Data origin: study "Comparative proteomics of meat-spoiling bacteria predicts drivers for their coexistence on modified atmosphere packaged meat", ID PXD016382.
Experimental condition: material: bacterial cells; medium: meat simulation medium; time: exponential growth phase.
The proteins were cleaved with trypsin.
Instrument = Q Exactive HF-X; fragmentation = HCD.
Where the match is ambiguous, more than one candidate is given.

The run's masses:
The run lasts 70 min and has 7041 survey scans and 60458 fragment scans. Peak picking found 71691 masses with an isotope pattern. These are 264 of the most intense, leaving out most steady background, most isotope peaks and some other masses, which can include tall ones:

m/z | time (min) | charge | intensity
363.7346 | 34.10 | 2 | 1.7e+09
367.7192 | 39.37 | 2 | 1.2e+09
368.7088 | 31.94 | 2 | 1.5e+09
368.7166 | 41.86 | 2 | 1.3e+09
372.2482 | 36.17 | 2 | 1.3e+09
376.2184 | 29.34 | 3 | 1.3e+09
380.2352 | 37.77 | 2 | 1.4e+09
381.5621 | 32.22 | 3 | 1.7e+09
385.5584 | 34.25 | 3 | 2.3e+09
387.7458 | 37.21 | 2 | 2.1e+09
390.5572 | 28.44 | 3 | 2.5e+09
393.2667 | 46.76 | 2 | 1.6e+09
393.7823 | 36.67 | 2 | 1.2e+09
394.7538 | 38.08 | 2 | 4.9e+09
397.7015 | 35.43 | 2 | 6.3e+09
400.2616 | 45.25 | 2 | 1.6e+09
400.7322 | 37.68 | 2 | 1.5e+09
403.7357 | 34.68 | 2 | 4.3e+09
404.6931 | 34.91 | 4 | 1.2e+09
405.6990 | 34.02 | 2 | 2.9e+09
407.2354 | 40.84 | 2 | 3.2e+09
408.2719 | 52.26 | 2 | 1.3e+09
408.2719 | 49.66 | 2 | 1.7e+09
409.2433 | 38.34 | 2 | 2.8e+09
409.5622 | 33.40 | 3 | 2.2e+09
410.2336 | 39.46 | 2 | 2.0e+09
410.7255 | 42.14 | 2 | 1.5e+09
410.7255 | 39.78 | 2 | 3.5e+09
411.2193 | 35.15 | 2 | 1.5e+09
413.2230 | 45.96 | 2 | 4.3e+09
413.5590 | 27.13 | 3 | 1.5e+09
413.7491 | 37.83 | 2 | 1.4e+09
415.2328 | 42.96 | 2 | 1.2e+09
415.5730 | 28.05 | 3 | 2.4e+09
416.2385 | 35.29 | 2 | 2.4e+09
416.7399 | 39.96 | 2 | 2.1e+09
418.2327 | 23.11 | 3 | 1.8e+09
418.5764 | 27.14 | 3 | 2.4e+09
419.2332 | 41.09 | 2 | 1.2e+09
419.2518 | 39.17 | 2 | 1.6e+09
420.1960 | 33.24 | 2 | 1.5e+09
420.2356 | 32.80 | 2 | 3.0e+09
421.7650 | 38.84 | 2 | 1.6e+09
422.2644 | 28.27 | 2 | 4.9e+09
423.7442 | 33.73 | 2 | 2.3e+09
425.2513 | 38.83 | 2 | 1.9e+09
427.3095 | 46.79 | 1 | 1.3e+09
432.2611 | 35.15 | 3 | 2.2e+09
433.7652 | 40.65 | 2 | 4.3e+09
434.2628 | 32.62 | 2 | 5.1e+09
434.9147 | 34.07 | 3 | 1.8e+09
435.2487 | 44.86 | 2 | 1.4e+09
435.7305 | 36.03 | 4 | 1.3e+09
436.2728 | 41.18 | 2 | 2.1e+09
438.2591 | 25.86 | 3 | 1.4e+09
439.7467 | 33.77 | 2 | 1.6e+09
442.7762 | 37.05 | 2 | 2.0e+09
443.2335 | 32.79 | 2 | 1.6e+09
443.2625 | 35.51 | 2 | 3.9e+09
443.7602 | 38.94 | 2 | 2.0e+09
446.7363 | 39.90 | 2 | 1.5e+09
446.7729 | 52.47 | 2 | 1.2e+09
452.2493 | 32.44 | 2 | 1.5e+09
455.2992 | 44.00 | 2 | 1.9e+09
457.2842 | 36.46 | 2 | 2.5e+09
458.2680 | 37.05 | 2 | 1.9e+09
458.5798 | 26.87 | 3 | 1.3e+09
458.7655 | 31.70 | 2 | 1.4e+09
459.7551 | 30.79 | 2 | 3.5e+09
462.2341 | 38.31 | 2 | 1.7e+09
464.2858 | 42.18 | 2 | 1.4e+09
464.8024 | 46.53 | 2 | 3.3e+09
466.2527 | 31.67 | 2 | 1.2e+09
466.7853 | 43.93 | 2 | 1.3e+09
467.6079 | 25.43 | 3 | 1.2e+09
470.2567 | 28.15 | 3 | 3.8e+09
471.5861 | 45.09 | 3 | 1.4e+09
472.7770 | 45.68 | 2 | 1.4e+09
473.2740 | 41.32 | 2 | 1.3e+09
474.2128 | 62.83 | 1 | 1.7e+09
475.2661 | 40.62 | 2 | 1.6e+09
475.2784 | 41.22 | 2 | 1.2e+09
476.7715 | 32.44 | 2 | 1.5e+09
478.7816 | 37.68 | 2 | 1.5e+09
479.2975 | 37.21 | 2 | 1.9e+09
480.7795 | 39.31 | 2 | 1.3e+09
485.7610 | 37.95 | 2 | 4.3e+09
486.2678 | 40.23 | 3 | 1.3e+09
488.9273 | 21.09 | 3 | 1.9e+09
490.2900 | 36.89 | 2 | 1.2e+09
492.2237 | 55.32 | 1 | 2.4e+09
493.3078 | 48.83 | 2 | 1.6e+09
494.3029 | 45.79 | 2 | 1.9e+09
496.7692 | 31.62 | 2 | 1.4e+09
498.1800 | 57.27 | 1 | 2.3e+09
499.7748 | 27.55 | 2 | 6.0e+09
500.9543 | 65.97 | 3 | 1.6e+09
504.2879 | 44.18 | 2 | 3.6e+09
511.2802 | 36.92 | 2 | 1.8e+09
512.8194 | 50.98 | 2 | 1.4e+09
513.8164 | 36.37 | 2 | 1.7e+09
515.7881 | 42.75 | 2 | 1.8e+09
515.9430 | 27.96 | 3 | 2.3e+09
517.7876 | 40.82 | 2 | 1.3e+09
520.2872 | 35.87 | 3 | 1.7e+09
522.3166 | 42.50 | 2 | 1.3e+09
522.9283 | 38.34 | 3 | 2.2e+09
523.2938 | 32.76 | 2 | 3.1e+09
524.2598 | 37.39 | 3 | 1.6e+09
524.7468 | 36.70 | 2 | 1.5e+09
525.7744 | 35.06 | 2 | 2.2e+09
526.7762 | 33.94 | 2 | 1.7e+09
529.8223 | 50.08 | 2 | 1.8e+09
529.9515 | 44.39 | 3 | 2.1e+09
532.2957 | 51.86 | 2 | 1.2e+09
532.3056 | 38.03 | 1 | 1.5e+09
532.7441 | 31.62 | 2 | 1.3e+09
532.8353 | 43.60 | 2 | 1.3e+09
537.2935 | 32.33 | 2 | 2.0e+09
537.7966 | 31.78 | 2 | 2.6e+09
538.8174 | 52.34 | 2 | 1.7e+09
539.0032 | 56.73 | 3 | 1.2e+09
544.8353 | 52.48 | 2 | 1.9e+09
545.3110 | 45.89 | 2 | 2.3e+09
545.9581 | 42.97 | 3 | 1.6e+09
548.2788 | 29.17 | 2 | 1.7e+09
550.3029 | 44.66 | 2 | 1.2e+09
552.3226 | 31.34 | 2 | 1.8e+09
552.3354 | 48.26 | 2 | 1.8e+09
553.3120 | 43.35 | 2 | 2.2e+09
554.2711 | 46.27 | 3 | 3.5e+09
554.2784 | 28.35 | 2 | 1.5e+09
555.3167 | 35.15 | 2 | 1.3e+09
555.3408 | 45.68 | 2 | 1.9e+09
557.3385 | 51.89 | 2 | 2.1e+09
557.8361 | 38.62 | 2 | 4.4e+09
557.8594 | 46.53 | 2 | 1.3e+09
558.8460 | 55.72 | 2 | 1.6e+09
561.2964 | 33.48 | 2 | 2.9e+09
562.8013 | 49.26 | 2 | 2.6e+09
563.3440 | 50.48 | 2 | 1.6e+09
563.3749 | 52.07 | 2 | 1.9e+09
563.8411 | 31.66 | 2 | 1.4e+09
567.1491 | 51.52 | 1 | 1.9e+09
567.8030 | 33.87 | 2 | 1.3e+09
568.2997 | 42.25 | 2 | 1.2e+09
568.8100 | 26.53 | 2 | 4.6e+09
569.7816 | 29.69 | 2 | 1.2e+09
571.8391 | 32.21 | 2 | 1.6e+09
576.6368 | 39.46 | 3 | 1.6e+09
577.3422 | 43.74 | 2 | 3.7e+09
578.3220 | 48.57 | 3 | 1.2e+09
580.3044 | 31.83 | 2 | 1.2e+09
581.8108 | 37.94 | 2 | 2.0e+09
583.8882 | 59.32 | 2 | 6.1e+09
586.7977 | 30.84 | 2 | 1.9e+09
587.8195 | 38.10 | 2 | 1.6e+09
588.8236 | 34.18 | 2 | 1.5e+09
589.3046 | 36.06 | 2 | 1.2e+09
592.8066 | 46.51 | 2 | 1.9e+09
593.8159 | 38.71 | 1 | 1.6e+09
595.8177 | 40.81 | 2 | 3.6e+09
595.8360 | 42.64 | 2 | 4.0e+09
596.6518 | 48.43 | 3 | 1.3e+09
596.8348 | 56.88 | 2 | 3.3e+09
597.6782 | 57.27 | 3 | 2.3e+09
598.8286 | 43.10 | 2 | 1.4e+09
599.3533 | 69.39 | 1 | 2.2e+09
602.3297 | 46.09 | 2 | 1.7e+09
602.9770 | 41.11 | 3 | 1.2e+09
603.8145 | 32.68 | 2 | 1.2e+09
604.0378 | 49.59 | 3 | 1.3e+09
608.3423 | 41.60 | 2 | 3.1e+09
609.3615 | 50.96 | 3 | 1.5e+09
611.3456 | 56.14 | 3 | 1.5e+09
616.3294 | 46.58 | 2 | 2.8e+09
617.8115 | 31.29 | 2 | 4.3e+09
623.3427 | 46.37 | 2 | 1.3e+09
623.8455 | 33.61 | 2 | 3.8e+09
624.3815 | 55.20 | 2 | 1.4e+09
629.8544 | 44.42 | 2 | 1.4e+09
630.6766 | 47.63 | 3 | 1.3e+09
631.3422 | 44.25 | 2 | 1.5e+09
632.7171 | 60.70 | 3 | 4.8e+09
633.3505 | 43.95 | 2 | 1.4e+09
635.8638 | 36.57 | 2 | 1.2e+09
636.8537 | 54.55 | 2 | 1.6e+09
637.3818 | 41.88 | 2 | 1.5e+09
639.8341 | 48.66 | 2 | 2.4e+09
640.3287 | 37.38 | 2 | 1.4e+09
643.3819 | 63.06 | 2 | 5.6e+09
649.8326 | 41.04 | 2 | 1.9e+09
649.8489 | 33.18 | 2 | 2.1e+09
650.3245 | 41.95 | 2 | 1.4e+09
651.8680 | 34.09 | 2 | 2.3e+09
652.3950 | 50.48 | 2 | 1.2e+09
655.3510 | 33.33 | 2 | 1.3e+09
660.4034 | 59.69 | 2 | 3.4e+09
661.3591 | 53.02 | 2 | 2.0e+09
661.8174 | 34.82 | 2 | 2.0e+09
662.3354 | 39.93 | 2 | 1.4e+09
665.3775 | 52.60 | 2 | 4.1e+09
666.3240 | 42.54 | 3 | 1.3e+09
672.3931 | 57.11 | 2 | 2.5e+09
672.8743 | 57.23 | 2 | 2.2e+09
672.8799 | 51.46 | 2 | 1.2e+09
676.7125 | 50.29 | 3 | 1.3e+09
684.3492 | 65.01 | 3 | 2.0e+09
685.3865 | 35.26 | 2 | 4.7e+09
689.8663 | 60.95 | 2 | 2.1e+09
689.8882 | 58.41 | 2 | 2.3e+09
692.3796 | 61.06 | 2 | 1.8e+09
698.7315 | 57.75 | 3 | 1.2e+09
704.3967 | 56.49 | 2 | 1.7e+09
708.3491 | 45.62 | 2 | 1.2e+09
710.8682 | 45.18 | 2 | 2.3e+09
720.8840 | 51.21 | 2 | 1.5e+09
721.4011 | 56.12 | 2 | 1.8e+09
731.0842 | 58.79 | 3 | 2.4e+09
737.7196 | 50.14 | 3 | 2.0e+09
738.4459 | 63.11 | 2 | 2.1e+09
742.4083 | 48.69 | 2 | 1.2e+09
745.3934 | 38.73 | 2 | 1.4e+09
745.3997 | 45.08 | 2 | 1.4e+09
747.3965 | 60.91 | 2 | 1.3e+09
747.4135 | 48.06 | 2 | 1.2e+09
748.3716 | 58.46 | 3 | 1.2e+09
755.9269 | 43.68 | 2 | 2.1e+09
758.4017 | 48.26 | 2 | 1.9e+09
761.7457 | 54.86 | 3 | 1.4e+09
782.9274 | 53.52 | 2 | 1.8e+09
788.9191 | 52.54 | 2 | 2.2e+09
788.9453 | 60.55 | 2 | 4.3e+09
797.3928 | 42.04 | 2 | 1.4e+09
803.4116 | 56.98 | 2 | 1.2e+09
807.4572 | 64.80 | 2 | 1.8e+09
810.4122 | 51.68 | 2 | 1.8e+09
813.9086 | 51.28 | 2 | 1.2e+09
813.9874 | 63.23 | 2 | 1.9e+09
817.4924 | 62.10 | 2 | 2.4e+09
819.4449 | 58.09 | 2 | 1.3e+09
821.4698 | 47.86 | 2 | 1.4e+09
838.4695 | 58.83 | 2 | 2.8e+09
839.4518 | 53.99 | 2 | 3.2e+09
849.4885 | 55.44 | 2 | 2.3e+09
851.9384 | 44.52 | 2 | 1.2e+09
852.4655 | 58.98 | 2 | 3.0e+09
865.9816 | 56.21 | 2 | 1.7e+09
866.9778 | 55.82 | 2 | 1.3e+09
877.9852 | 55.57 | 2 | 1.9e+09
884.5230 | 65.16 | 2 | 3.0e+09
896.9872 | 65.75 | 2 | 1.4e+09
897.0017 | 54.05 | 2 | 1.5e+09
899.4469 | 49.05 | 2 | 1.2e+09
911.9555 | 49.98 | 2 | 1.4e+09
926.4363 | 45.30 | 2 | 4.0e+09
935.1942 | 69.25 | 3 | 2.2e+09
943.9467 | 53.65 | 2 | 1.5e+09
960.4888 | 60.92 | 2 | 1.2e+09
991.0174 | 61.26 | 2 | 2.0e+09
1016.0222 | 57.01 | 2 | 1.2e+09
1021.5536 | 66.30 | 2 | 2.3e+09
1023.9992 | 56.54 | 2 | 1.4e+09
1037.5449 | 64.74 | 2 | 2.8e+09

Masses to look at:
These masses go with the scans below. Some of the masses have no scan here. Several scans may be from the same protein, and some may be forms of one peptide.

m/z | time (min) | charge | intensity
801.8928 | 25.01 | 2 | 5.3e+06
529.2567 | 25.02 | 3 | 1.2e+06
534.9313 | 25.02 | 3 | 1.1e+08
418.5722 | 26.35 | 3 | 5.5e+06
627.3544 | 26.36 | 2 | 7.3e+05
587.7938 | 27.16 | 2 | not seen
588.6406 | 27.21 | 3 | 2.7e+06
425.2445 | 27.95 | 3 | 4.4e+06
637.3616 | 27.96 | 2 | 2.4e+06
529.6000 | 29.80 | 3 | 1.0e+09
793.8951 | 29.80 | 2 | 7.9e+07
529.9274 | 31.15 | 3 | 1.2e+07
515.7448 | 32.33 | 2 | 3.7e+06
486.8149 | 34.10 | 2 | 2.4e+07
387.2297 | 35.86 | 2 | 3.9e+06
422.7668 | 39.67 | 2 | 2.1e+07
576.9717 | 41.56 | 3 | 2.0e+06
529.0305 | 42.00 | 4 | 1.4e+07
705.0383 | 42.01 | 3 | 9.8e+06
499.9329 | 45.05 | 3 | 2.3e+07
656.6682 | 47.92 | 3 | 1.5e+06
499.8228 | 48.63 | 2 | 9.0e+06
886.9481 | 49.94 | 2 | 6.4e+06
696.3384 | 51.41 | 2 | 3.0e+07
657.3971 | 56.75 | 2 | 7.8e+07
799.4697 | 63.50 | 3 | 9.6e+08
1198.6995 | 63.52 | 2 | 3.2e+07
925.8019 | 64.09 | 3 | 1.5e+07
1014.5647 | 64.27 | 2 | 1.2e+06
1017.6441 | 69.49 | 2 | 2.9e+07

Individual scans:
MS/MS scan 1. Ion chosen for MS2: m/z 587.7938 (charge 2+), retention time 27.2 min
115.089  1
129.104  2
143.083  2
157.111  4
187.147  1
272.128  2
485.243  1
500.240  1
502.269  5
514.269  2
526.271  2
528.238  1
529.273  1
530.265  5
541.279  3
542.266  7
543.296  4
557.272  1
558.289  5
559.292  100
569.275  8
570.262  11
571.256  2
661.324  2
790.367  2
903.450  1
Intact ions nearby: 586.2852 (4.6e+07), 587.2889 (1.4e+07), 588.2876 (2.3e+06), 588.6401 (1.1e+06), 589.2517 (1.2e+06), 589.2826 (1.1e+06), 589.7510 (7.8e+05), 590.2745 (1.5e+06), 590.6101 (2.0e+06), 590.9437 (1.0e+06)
Putative IDs:
1) AAEIEAQADEK 0.90
Protein: Uncharacterized protein (CNY62_00695, A0A1D2LUL0)
Labelled peaks:
143.083: b2
790.367: y7
272.128: b3
661.324: y6
129.104: y1-H2O
115.089: a2
903.450: y8

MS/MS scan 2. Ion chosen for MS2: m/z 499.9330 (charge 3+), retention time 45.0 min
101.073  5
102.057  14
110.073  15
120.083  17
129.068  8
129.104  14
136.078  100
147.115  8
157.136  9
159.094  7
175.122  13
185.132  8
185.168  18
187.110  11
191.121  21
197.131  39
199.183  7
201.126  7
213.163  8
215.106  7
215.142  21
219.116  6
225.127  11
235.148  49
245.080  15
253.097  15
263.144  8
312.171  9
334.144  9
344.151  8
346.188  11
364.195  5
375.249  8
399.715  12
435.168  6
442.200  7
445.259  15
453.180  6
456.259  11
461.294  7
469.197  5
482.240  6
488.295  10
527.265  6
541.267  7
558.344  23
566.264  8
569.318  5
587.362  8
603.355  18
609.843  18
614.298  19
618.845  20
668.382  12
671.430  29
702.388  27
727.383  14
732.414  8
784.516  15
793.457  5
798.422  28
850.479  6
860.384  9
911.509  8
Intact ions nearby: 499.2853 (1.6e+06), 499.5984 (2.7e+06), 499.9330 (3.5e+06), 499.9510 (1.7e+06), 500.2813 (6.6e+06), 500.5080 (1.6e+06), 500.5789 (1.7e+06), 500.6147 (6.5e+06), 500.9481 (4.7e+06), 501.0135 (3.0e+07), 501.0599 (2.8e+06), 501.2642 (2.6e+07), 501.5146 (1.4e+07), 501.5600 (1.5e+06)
Putative IDs:
1) ELEDVIALSHQDK with an M+1 precursor 0.99
Protein: Adapter protein MecA (mecA, A0A1D2L7U5)
Labelled peaks:
798.422: y7
215.142: a2
614.298: y5
110.073: imm H
102.057: a1
727.383: y6
129.104: y1-H2O
399.715: y7²⁺
225.127: b2-H2O
456.259: y8²⁺
911.509: y8
147.115: y1
527.265: y4
101.073: imm Q
469.197: b4-H2O
364.195: y6²⁺

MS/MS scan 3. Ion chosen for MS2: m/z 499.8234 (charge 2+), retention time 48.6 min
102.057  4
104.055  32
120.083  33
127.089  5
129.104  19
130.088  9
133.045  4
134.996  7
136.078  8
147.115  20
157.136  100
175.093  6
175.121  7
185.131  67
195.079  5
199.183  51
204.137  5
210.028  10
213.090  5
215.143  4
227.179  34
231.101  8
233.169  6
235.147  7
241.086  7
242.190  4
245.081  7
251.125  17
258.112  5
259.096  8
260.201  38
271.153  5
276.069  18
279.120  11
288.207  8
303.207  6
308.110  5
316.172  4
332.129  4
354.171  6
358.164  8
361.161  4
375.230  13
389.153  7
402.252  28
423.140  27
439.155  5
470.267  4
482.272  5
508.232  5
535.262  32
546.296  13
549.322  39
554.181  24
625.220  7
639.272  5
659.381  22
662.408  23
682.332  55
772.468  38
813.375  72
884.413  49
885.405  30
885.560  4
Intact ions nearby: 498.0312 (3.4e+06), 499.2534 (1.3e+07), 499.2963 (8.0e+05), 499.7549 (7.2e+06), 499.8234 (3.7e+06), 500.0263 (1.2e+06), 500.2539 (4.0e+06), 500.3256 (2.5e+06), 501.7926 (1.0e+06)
Putative IDs:
1) ILIIDQVGK 0.99
Protein: RNA-binding protein (CNY62_02150, A0A1D2L7J5)
Labelled peaks:
199.183: a2
772.468: y7
227.179: b2
659.381: y6
147.115: y1
129.104: y1-H2O
546.296: y5
130.088: y1-NH3
303.207: y3
204.137: y2
885.560: y8
Likely interfering peptide: LAMFC(+57.02)DIK (2+, m/z 499.25): b2 185.131, y2 260.201, b3 316.172, y3 375.230, y4 535.262, y5 682.332, y6 813.375, y7 884.413

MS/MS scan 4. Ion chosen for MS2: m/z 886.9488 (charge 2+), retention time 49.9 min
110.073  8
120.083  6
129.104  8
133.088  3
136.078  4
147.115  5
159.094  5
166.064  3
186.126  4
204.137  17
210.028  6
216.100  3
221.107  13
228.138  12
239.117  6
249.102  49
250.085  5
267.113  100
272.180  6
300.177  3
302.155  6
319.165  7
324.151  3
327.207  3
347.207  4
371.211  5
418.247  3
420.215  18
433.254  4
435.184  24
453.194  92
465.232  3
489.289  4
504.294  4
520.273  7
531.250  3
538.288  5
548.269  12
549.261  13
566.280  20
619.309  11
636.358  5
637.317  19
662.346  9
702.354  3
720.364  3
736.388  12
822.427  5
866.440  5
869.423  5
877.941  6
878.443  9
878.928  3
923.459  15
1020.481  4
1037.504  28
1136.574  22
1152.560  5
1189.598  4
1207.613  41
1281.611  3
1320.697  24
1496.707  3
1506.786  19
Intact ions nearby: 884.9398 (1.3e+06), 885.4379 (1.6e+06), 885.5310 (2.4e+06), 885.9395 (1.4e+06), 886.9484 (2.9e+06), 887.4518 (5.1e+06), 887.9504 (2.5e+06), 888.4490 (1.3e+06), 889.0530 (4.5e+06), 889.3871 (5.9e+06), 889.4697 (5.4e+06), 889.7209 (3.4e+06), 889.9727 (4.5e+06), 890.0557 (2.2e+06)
Putative IDs:
1) EHWIAVNGGFLETDGK 0.99
Protein: ATP synthase epsilon chain (atpC, A0A1D2LG01)
Labelled peaks:
267.113: b2
453.194: b3
249.102: b2-H2O
1207.613: y12
1037.504: y10
1320.697: y13
435.184: b3-H2O
1136.574: y11
566.280: b4
1506.786: y14
637.317: b5
420.215: y4
204.137: y2
923.459: y9
549.261: y5
548.269: b4-H2O
736.388: b6
619.309: b5-H2O
878.443: parent-H2O²⁺ M+1
662.346: y6
110.073: imm H
129.104: y1-H2O
319.165: y3
120.083: imm F
877.941: parent-H2O²⁺
272.180: WI-CO internal
239.117: a2
822.427: y15²⁺
538.288: a4
866.440: y8
371.211: WIA internal
159.094: imm W
147.115: y1
186.126: y2-H2O
1020.481: y10-NH3
1189.598: y12-H2O
324.151: HW internal
300.177: WI internal
531.250: y5-H2O

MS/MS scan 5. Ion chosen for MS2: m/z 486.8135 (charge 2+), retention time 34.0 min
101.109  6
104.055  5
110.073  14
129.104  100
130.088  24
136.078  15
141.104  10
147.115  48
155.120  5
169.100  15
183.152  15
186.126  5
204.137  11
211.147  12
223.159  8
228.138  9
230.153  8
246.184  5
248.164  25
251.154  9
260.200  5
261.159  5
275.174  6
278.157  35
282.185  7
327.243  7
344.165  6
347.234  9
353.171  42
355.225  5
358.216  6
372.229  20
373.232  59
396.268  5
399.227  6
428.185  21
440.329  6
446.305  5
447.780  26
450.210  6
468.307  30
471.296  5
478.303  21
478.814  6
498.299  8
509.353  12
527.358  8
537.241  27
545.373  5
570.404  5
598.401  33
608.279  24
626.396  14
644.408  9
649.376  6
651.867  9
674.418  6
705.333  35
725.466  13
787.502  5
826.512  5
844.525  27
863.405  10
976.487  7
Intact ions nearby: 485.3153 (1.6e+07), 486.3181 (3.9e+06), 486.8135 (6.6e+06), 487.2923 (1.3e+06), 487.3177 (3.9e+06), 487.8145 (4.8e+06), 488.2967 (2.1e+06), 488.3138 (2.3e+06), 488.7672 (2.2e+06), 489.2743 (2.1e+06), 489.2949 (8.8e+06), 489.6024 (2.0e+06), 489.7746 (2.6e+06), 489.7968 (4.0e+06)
Putative IDs:
1) KGLEVVVTK 0.99
Protein: Adapter protein MecA (mecA, A0A1D2L7U5)
Labelled peaks:
129.104: y1-H2O
147.115: y1
598.401: a6
844.525: y8
248.164: y2
130.088: y1-NH3
478.303: parent-NH3²⁺
169.100: b2-NH3
626.396: b6
725.466: b7
347.234: y3
527.358: y5-H2O
230.153: y2-H2O
282.185: b3-NH3
399.227: GLEV internal
101.109: a1
674.418: y6
826.512: b8
186.126: b2
545.373: y5
446.305: y4
787.502: y7

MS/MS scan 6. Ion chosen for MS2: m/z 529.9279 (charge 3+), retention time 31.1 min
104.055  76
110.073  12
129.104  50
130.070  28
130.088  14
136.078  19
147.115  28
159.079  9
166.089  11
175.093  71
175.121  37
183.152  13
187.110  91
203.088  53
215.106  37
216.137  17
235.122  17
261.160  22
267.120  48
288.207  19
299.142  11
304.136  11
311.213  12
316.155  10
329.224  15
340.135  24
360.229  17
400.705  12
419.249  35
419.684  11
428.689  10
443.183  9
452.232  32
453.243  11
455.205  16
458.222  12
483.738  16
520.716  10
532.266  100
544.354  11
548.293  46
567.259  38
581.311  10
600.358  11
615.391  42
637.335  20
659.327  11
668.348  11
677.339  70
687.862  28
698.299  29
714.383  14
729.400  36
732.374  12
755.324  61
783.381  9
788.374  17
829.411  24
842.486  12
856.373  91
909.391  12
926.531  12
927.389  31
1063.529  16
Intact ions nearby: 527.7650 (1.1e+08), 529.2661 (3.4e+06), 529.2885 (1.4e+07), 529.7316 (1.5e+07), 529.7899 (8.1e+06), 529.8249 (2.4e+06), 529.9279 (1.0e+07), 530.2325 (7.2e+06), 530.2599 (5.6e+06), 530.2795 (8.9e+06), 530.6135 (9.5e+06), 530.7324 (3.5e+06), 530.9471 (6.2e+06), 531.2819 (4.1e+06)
Putative IDs:
1) LTHTQSN(+0.98)QEEMLR 0.90
Protein: ATP synthase epsilon chain (atpC, A0A1D2LG01)
Labelled peaks:
104.055: imm M
677.339: y5
548.293: y4
175.121: y1
419.249: y3
288.207: y2
788.374: y6-NH3
110.073: imm H
659.327: y5-H2O
668.348: b6
581.311: b5
783.381: b7

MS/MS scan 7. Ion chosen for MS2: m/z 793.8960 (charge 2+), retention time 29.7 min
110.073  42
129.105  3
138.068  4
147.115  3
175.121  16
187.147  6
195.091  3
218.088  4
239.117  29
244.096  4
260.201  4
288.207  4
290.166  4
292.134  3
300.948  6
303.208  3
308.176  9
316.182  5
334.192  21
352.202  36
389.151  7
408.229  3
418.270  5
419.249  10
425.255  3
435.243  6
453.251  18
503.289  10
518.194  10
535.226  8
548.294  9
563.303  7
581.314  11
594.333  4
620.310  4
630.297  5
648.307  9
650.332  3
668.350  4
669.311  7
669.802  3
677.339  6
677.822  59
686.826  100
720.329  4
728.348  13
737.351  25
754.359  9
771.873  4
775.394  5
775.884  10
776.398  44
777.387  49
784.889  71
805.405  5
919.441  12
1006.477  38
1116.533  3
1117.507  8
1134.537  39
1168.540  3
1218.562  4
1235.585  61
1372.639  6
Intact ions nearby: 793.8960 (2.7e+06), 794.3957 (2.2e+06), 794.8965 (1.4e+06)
Compared with scan 6, this peptide measures about 0.98 Da lighter. Shared peaks include that scan's b5, b6, y1, y2, y3, y4 and y5.
Putative IDs:
1) LTHTQSNQEEMLR 0.99
Protein: ATP synthase epsilon chain (atpC, A0A1D2LG01)
Labelled peaks:
686.826: y11²⁺
784.889: parent-H2O²⁺
1235.585: y10
677.822: y11-H2O²⁺
110.073: imm H
1134.537: y9
1006.477: y8
352.202: b3
239.117: TH internal
737.351: y12²⁺
334.192: b3-H2O
453.251: b4
175.121: y1
728.348: y12-H2O²⁺
919.441: y7
581.314: b5
419.249: y3
518.194: QEEM internal
548.294: y4
1117.507: y9-NH3
563.303: b5-H2O
435.243: b4-H2O
187.147: a2
677.339: y5
1372.639: y11
805.405: y6
1218.562: y10-NH3
668.350: b6
288.207: y2
1116.533: y9-H2O
1168.540: b10
650.332: b6-H2O
425.255: a4

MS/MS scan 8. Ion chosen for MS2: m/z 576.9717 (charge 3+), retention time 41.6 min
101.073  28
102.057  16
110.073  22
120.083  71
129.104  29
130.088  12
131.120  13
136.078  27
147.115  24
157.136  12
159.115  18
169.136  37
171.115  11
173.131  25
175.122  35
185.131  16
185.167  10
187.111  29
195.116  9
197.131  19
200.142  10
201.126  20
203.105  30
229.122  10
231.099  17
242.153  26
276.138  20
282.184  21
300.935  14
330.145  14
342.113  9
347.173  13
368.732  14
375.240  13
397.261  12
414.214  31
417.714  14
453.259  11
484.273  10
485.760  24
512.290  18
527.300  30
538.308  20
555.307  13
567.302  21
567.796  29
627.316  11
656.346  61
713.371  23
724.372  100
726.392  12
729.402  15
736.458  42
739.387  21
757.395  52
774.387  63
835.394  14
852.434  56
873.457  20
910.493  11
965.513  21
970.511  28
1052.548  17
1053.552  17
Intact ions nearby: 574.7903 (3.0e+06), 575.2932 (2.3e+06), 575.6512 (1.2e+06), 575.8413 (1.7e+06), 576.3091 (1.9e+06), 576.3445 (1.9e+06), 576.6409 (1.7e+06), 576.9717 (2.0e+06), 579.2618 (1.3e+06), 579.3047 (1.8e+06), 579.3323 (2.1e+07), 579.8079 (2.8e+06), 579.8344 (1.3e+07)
Putative IDs:
1) RQELETPVFDDHIK with an M+2 precursor 0.99
Protein: Uncharacterized protein (CNY62_10190, A0A1D2LFL9)
Labelled peaks:
120.083: imm F
774.387: y6
656.346: b5
757.395: b6
414.214: b3
527.300: b4
129.104: y1-H2O
101.073: imm Q
970.511: y8
485.760: y8²⁺
147.115: y1
110.073: imm H
739.387: b6-H2O
873.457: y7
512.290: y4
1053.552: y9-H2O
102.057: imm E
729.402: a6
397.261: y3
130.088: y1-NH3
627.316: y5

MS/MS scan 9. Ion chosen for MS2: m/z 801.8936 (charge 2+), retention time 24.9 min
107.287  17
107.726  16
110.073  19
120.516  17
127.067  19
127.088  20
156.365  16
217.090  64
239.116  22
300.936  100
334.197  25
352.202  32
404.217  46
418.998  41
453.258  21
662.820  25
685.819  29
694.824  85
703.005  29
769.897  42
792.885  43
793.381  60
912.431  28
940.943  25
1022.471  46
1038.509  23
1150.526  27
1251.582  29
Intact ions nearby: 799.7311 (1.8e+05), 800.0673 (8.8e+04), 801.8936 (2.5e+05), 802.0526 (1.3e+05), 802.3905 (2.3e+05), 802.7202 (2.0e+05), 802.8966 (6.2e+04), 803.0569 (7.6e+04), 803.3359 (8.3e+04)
Compared with scan 7, this peptide measures about 16.00 Da heavier. The peaks in common include scan 7's b3. Moved by the same mass, divided by the ion's charge: scan 7's y8 to 1022.471, y9 to 1150.526, y10 to 1251.582, y11²⁺ to 694.824.
Putative IDs:
1) LTHTQSNQEEM(+15.99)LR 0.90
Protein: ATP synthase epsilon chain (atpC, A0A1D2LG01)
Labelled peaks:
694.824: y11²⁺
793.381: parent-NH3²⁺
1022.471: y8
792.885: parent-H2O²⁺
769.897: parent-CH4SO²⁺
352.202: b3
1251.582: y10
685.819: y11-H2O²⁺
1150.526: y9
662.820: y11-CH4SO²⁺
110.073: imm H

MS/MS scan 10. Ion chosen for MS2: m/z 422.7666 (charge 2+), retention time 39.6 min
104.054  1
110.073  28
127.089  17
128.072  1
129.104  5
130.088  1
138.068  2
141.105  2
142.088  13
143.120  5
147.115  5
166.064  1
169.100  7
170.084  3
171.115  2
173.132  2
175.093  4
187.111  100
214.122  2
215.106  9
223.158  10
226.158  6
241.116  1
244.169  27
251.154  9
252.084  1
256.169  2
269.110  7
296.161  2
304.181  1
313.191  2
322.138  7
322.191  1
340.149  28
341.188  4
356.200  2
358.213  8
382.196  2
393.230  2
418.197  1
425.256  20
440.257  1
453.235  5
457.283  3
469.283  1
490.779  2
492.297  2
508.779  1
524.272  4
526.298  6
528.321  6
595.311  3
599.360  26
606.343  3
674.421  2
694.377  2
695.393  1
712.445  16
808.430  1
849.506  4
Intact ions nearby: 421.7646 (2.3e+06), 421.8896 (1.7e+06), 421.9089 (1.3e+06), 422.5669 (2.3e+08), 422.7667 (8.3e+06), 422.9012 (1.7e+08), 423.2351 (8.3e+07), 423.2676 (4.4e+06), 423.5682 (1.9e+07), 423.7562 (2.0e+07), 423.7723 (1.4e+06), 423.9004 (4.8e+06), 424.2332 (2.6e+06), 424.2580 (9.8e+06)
Putative IDs:
1) GLEVVVTK 0.75
Protein: Adapter protein MecA (mecA, A0A1D2L7U5), if the peptide is right
Labelled peaks:
143.120: a2
147.115: y1
171.115: b2
674.421: y6
130.088: y1-NH3

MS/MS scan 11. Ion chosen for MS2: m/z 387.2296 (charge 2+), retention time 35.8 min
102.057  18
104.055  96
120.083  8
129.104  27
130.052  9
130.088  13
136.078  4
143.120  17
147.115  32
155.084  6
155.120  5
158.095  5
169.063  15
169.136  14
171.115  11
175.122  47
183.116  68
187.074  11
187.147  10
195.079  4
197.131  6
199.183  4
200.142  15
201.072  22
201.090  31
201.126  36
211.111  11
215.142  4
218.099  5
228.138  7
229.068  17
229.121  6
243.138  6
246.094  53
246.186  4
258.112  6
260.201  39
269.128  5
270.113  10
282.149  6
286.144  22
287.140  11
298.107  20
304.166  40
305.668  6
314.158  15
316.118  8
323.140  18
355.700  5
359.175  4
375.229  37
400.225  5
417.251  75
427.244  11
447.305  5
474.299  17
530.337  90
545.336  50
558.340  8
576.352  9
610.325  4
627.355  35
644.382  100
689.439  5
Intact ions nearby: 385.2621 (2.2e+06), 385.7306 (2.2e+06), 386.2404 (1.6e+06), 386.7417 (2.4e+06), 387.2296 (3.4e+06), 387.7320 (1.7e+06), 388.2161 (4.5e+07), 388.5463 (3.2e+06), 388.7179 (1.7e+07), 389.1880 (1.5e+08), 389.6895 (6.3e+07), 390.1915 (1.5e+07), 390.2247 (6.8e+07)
Putative IDs:
1) EVAVDLK 0.98
Protein: Segregation and condensation protein A (scpA, A0A1D2KAI0)
Labelled peaks:
545.336: y5
260.201: y2
375.229: y3
201.126: a2
147.115: y1
129.104: y1-H2O
286.144: AVD internal
102.057: a1
474.299: y4
130.088: y1-NH3
211.111: b2-H2O
282.149: b3-H2O
229.121: b2

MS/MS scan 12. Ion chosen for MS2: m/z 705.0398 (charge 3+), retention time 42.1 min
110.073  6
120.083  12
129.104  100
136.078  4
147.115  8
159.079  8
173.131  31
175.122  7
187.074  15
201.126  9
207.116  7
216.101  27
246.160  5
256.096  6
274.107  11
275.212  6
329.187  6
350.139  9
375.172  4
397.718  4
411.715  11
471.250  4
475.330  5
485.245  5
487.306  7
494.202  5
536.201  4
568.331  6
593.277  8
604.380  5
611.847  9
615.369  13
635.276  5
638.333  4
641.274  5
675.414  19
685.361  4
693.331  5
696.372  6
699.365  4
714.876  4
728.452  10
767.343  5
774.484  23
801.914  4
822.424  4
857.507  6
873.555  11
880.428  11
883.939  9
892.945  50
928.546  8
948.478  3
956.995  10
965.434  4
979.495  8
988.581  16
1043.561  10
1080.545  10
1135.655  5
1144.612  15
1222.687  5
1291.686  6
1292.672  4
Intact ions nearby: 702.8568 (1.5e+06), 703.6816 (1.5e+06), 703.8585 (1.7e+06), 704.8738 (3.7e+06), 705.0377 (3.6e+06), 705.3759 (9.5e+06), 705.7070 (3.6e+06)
Putative IDs:
1) SIKPSGDHFTDAEIQQIAR 0.99
Protein: Uncharacterized protein (CNY62_10190, A0A1D2LFL9)
Labelled peaks:
892.945: y16²⁺
173.131: a2
1144.612: y10
615.369: y5
120.083: imm F
411.715: b8²⁺
956.995: y17²⁺
1043.561: y9
728.452: y6
883.939: y16-H2O²⁺
201.126: b2
175.122: y1
487.306: y4
110.073: imm H
1291.686: y11
693.331: b13²⁺
641.274: PSGDHF internal
246.160: y2
638.333: y17³⁺
822.424: b8
714.876: y12²⁺
699.365: parent-NH3³⁺
685.361: b7
948.478: y17-NH3²⁺
Likely interfering peptide: GESFDVVAETVKK (2+, m/z 704.88): y1 147.115, b2 187.074, b3 274.107, y2 275.212, y4 475.330, b6 635.276, y6 675.414, y7 774.484, y8 873.555, y9 988.581, y10 1135.655, y11 1222.687

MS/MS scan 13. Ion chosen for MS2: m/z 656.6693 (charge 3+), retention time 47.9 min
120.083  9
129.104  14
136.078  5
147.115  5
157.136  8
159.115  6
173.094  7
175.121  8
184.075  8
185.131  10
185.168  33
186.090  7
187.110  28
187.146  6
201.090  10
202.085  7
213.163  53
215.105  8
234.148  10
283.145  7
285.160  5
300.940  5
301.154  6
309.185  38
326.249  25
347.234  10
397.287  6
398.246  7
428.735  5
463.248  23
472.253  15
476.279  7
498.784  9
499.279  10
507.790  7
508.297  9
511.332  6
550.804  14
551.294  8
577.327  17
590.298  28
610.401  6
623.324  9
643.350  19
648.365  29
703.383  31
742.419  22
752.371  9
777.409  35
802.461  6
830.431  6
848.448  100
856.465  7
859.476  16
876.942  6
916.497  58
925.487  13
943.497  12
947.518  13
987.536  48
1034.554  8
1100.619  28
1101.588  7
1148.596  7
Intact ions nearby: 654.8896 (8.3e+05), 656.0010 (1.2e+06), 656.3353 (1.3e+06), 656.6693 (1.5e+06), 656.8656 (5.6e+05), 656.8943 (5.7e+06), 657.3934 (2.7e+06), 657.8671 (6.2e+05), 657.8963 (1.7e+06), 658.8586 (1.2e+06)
Putative IDs: no confident match

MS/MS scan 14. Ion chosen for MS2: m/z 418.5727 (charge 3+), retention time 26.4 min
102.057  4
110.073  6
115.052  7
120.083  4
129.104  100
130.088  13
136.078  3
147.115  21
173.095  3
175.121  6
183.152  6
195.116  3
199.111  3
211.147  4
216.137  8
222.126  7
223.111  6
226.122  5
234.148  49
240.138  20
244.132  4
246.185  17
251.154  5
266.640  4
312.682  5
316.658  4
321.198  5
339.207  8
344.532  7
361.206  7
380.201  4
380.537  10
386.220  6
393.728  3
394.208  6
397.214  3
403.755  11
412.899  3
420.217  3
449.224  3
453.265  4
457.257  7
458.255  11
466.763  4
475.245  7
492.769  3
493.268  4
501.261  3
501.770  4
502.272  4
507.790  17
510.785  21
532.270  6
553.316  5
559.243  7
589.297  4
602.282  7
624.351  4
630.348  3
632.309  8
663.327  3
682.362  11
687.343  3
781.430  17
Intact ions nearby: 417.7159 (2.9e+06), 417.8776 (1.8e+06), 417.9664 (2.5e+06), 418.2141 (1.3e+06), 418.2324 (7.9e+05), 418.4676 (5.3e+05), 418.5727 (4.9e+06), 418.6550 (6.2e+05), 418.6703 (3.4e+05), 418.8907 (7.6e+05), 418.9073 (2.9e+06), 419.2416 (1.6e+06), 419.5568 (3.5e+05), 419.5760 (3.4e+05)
Putative IDs:
1) (-17.03)-QKVERPIADSK 0.99
Protein: Uncharacterized protein (CNY62_10190, A0A1D2LFL9)
Labelled peaks:
129.104: y1-H2O
234.148: y2
510.785: b9²⁺
147.115: y1
240.138: b2
507.790: y9²⁺
130.088: y1-NH3
458.255: y8²⁺
216.137: y2-H2O
339.207: b3
361.206: b6²⁺
222.126: b2-H2O
223.111: b2-NH3
183.152: PI-CO internal
321.198: b3-H2O
312.682: b5²⁺
502.272: b9-NH3²⁺
211.147: PI internal
624.351: b5
102.057: imm E
397.214: PIAD internal
630.348: y6
393.728: y7²⁺
420.217: y4
412.899: parent-NH3³⁺

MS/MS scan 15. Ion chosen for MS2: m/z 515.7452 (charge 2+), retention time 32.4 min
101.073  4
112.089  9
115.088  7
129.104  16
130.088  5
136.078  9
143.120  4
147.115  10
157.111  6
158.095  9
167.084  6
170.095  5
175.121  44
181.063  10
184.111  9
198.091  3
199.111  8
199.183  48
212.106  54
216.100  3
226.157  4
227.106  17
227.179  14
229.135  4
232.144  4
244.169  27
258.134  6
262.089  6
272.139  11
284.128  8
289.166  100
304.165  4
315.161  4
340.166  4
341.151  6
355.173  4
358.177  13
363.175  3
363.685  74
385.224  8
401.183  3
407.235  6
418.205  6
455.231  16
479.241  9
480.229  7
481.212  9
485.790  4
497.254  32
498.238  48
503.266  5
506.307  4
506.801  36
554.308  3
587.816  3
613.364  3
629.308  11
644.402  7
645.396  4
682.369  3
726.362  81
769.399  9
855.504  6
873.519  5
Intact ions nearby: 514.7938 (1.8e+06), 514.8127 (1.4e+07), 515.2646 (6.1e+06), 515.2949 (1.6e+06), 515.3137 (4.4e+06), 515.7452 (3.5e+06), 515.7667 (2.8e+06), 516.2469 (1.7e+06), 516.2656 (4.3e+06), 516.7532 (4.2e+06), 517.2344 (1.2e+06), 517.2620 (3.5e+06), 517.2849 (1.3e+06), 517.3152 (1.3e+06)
Putative IDs:
1) NM(+15.99)SQFYPK 0.90
Protein: Uncharacterized protein (CNY62_10190, A0A1D2LFL9)
Labelled peaks:
244.169: y2
129.104: y1-H2O
147.115: y1
136.078: imm Y
769.399: y6
262.089: b2
407.235: y3
130.088: y1-NH3
226.157: y2-H2O
101.073: imm Q
198.091: b2-CH4SO
554.308: y4
682.369: y5

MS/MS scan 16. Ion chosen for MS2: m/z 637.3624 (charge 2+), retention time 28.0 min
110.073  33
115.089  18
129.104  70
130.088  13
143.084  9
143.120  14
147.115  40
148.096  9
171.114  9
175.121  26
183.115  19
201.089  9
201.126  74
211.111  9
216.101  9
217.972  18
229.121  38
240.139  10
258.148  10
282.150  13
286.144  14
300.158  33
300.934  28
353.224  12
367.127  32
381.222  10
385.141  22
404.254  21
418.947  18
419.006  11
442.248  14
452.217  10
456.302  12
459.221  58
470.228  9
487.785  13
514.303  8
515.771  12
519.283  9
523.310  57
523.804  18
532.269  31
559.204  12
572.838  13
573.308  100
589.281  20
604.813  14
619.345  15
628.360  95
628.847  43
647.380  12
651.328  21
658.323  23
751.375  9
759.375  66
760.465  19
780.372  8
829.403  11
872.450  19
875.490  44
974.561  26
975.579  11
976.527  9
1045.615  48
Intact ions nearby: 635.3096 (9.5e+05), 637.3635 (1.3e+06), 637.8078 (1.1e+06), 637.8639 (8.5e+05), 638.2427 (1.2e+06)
Relative to scan 11, this peptide measures about 500.27 Da heavier. Recurring here: that scan's b2 and y1. Moved by the same mass: that scan's y2 to 760.465 (y6 here), y3 to 875.490 (y7 here), y4 to 974.561 (y8 here).
Putative IDs:
1) EVAVDLKDKEK 0.99
Protein: Segregation and condensation protein A (scpA, A0A1D2KAI0)
Labelled peaks:
628.360: parent-H2O²⁺
201.126: a2
129.104: y1-H2O
875.490: y7
628.847: parent-NH3²⁺
147.115: y1
229.121: b2
300.158: b3
974.561: y8
404.254: y3
760.465: y6
286.144: AVD internal
130.088: y1-NH3
487.785: y8²⁺
572.838: y10²⁺
282.150: b3-H2O
647.380: y5
381.222: b4-H2O
258.148: y2-H2O
211.111: b2-H2O
519.283: y4
514.303: y9-H2O²⁺

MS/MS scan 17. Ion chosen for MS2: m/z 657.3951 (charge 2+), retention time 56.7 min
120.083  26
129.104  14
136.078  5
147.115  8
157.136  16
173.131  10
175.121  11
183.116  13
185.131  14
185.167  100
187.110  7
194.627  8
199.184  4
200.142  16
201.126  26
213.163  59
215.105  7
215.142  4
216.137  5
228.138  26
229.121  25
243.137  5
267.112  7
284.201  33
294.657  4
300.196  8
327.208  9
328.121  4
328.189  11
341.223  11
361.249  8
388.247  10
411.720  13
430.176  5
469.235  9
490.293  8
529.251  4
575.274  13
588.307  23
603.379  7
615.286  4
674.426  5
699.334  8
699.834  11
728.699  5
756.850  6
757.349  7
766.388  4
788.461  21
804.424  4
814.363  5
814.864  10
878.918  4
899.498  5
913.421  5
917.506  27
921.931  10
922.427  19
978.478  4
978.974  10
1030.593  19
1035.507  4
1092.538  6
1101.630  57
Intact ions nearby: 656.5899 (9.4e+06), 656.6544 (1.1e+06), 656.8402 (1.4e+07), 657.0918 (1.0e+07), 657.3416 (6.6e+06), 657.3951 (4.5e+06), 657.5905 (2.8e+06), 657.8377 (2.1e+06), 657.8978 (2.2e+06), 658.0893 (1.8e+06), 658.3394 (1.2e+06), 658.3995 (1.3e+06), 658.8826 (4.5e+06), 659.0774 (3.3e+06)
Putative IDs:
1) VIALENALETIK 0.99
Protein: Adapter protein MecA (mecA, A0A1D2L7U5)
Labelled peaks:
185.167: a2
213.163: b2
1101.630: y10
284.201: b3
917.506: y8
788.461: y7
1030.593: y9
157.136: IA-CO internal
129.104: y1-H2O
185.131: IA internal
147.115: y1
490.293: y4
361.249: y3
603.379: y5
243.137: LE internal
899.498: y8-H2O
215.142: TI internal

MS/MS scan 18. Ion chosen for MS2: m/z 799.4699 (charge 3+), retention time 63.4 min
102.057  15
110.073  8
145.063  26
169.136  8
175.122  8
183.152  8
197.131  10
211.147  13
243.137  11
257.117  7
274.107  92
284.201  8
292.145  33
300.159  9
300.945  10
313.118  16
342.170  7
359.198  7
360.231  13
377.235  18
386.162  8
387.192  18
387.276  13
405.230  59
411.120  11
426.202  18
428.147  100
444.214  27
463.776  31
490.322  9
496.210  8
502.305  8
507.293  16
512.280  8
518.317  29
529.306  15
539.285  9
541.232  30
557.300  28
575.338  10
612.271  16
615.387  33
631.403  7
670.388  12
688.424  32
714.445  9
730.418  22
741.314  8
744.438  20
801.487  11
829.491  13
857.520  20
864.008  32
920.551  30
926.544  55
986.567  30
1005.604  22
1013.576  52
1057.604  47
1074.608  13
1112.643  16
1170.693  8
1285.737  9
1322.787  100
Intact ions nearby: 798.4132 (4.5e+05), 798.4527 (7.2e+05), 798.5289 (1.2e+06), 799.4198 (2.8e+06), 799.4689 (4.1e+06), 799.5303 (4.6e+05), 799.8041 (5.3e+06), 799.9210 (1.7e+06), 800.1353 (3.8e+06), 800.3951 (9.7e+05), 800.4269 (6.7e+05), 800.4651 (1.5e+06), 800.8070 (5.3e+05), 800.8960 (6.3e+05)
Putative IDs:
1) SGELGILPGHIPLVSPVDIDIVR 0.99
Protein: ATP synthase epsilon chain (atpC, A0A1D2LG01)
Labelled peaks:
1322.787: y12
274.107: b3
405.230: LPGH internal
926.544: y8
1013.576: y9
292.145: PGH internal
615.387: y5
864.008: y16²⁺
463.776: y8²⁺
920.551: y17²⁺
557.300: b6
444.214: b5
145.063: b2
730.418: y6
1005.604: y19²⁺
387.192: b4
426.202: b5-H2O
1112.643: y10
507.293: y9²⁺
102.057: imm E
529.306: a6
829.491: y7
1074.608: b11
387.276: y3
211.147: LP internal
670.388: b7
243.137: EL internal
197.131: PV internal
539.285: b6-H2O
300.159: GEL internal
183.152: LP-CO internal
175.122: y1
169.136: PV-CO internal
110.073: imm H
284.201: LGI internal
502.305: y4
359.198: a4

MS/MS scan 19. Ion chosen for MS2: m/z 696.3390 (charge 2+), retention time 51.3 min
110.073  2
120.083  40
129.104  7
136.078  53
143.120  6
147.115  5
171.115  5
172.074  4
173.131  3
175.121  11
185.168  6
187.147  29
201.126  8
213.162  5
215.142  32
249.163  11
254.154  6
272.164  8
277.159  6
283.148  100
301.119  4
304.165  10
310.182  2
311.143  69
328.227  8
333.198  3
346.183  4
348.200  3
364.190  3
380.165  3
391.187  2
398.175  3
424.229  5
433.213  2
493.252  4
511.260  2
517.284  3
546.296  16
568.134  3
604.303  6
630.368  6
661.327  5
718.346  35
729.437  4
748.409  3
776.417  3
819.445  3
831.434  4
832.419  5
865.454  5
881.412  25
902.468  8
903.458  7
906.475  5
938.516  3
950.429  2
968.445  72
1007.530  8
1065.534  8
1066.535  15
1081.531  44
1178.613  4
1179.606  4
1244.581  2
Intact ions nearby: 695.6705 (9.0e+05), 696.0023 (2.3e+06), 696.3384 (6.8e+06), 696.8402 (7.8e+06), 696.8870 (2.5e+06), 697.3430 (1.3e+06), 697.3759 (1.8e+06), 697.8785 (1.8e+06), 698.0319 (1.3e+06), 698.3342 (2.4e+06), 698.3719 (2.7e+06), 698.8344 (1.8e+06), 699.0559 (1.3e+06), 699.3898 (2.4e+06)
Putative IDs:
1) FYISYGDLEER 0.99
Protein: Adapter protein MecA (mecA, A0A1D2L7U5)
Labelled peaks:
283.148: a2
968.445: y8
311.143: b2
136.078: imm Y
1081.531: y9
120.083: imm F
718.346: y6
881.412: y7
546.296: y4
249.163: YI-CO internal
175.121: y1
304.165: y2
201.126: IS internal
277.159: YI internal
661.327: y5
424.229: b3
346.183: YIS-H2O internal
493.252: b4-H2O
173.131: IS-CO internal
364.190: YIS internal
511.260: b4
433.213: y3
950.429: y8-H2O
Likely interfering peptide: TLLYAINGGVDEK (2+, m/z 696.88): y1 147.115, b2 215.142, b3 328.227, y3 391.187, y6 604.303, y8 831.434, y9 902.468, y10 1065.534

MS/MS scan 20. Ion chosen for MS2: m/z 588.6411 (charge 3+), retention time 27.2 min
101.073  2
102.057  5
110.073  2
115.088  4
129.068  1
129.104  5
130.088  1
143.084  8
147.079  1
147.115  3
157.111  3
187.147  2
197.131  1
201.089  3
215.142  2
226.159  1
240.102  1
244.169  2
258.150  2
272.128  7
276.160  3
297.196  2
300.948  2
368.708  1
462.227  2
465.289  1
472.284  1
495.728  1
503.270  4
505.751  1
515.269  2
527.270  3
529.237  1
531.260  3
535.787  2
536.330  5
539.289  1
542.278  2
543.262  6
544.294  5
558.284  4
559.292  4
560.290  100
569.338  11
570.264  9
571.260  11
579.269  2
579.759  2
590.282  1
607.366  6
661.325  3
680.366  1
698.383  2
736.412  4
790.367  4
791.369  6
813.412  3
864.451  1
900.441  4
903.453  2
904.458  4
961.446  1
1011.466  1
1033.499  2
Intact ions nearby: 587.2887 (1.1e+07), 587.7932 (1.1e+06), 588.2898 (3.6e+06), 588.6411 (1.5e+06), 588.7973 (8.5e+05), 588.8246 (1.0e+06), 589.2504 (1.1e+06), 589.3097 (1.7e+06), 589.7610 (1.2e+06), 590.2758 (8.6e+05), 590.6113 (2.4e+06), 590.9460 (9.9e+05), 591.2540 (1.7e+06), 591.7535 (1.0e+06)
Putative IDs:
1) MKAEKAAEIEAQADEK with an M+2 precursor 0.90
Protein: Uncharacterized protein (CNY62_00695, A0A1D2LUL0)
Labelled peaks:
791.369: y7 M+1
543.262: y10-H2O²⁺
129.104: y1-H2O
102.057: imm E
790.367: y7
904.458: y8 M+1
661.325: y6
147.115: y1
276.160: y2
101.073: imm Q
462.227: y4
903.453: y8
258.150: y2-H2O
590.282: y5
130.088: y1-NH3

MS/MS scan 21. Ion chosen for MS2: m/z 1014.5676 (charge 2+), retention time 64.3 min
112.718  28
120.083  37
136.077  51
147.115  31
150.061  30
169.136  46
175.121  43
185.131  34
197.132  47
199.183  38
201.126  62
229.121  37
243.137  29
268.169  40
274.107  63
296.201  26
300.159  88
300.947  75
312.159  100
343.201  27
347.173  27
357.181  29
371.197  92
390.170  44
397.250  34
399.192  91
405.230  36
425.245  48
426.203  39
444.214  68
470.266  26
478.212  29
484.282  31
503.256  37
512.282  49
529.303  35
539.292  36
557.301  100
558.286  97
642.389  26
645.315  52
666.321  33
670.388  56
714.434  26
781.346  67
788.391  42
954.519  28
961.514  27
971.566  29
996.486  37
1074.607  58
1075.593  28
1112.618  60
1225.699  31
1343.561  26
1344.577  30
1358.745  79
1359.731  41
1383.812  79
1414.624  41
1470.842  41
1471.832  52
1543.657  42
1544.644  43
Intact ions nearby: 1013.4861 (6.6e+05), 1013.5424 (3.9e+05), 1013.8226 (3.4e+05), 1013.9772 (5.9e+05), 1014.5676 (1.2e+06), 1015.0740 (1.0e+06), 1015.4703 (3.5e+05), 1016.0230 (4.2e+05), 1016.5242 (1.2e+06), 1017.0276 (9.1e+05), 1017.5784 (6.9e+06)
Against scan 18, this peptide measures about 368.27 Da lighter. The peaks in common include that scan's b3, b5, b6, b7 and b11. Moved by the same mass: that scan's y8 to 558.286 (y5 here), y9 to 645.315 (y6 here), y12 to 954.519 (y9 here).
Putative IDs:
1) SGELGILPGHIPLVSPVDID 0.90
Protein: ATP synthase epsilon chain (atpC, A0A1D2LG01)
Labelled peaks:
557.301: b6
312.159: PVD internal
558.286: y5
399.192: SPVD internal
300.159: GEL internal
1383.812: b14
1358.745: y13
444.214: b5
274.107: b3
1074.607: b11
670.388: b7
1471.832: y14
645.315: y6
425.245: PVDI internal
1470.842: b15
268.169: LPG internal
426.203: b5-H2O
229.121: y2-H2O
539.292: b6-H2O
405.230: LPGH internal
529.303: a6
397.250: PLVS internal
357.181: GELG internal
954.519: y9
961.514: b10
642.389: a7

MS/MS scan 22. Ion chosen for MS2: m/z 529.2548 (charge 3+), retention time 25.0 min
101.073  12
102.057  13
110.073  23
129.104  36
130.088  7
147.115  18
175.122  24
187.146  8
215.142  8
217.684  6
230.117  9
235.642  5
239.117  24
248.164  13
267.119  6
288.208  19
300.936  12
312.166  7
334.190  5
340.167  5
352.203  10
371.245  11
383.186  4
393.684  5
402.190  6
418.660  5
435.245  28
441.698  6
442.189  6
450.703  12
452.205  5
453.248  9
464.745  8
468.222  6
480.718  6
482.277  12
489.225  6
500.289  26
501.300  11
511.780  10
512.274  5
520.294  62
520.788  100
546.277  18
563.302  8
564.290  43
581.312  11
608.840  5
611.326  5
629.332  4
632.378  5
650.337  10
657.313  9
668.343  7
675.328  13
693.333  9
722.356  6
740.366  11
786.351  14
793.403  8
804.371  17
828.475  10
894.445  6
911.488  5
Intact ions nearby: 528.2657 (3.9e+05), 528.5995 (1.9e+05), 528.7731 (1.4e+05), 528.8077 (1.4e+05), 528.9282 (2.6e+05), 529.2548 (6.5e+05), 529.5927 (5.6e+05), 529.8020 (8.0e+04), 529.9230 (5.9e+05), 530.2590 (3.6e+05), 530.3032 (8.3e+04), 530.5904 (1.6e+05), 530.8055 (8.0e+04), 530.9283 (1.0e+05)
Putative IDs:
1) LTHTQSN(-17.03)QEEM(+15.99)LR 0.50
2) LTHTQSNQ(-17.03)EEM(+15.99)LR 0.25
The site of the modification is ambiguous.
Protein: ATP synthase epsilon chain (atpC, A0A1D2LG01), if the peptide is right
Labelled peaks (first sequence):
564.290: y4
435.245: y3
500.289: y4-CH4SO
175.122: y1
110.073: imm H
288.208: y2
546.277: y4-H2O
804.371: y6-NH3
102.057: imm E
675.328: y5-H2O
101.073: imm Q
450.703: y7-H2O²⁺
371.245: y3-CH4SO
581.312: b5
650.337: b6-H2O
352.203: b3
693.333: y5
453.248: b4
215.142: b2
563.302: b5-H2O
187.146: a2
668.343: b6
402.190: y6-H2O²⁺
340.167: THT internal
334.190: b3-H2O
383.186: b7²⁺
629.332: y5-CH4SO

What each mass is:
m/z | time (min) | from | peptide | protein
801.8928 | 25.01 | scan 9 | LTHTQSNQEEM(+15.99)LR | atpC
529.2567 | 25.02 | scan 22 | LTHTQSN(-17.03)QEEM(+15.99)LR (only a guess) | atpC, if the peptide is right
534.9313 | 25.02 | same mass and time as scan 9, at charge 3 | LTHTQSNQEEM(+15.99)LR | atpC
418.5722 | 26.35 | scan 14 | (-17.03)-QKVERPIADSK | Uncharacterized protein (A0A1D2LFL9)
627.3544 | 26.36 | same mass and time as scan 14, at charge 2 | (-17.03)-QKVERPIADSK | Uncharacterized protein (A0A1D2LFL9)
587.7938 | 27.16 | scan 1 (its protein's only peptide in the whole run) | AAEIEAQADEK | Uncharacterized protein (A0A1D2LUL0) (rests on one peptide)
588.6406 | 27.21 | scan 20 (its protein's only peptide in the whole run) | MKAEKAAEIEAQADEK with an M+2 precursor | Uncharacterized protein (A0A1D2LUL0) (rests on one peptide)
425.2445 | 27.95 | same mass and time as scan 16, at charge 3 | EVAVDLKDKEK | scpA
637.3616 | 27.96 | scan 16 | EVAVDLKDKEK | scpA
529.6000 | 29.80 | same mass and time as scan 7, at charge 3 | LTHTQSNQEEMLR | atpC
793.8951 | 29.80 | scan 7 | LTHTQSNQEEMLR | atpC
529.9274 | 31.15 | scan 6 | LTHTQSN(+0.98)QEEMLR | atpC
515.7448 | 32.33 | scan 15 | NM(+15.99)SQFYPK | Uncharacterized protein (A0A1D2LFL9)
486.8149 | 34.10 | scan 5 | KGLEVVVTK | mecA
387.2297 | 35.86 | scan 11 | EVAVDLK | scpA
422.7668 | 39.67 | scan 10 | GLEVVVTK (uncertain) | mecA, if the peptide is right
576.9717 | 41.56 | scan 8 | RQELETPVFDDHIK with an M+2 precursor | Uncharacterized protein (A0A1D2LFL9)
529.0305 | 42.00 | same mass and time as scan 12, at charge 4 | SIKPSGDHFTDAEIQQIAR | Uncharacterized protein (A0A1D2LFL9)
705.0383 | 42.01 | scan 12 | SIKPSGDHFTDAEIQQIAR | Uncharacterized protein (A0A1D2LFL9)
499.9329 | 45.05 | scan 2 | ELEDVIALSHQDK with an M+1 precursor | mecA
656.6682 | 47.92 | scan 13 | not assigned | -
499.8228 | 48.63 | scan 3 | ILIIDQVGK | RNA-binding protein (A0A1D2L7J5)
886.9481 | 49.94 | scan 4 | EHWIAVNGGFLETDGK | atpC
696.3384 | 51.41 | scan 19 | FYISYGDLEER | mecA
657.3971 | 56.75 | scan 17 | VIALENALETIK | mecA
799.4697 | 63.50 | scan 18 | SGELGILPGHIPLVSPVDIDIVR | atpC
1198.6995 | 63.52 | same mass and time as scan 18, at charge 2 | SGELGILPGHIPLVSPVDIDIVR | atpC
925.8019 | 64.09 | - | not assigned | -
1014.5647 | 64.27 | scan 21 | SGELGILPGHIPLVSPVDID | atpC
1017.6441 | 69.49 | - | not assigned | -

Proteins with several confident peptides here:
- Scans 1 and 20: 2 peptides of Uncharacterized protein (CNY62_00695, A0A1D2LUL0). These scans cover residues 59-74 of its 177 residues.
- Scans 2, 5, 17 and 19: 4 peptides of Adapter protein MecA (mecA, A0A1D2L7U5). These scans cover residues 13-23, 69-77, 140-152 and 210-221 of its 226 residues. Scan 10 may belong here too.
- Scans 4, 6, 7, 9, 18 and 21: 4 peptides of ATP synthase epsilon chain (atpC, A0A1D2LG01). These scans cover residues 29-51, 59-74 and 105-117 of its 135 residues. Scan 22 may belong here too.
- Scans 8, 12, 14 and 15: 4 peptides of Uncharacterized protein (CNY62_10190, A0A1D2LFL9). These scans cover residues 21-31, 127-148 and 299-317 of its 356 residues.
- Scans 11 and 16: 2 peptides of Segregation and condensation protein A (scpA, A0A1D2KAI0). These scans cover residues 110-120 of its 247 residues.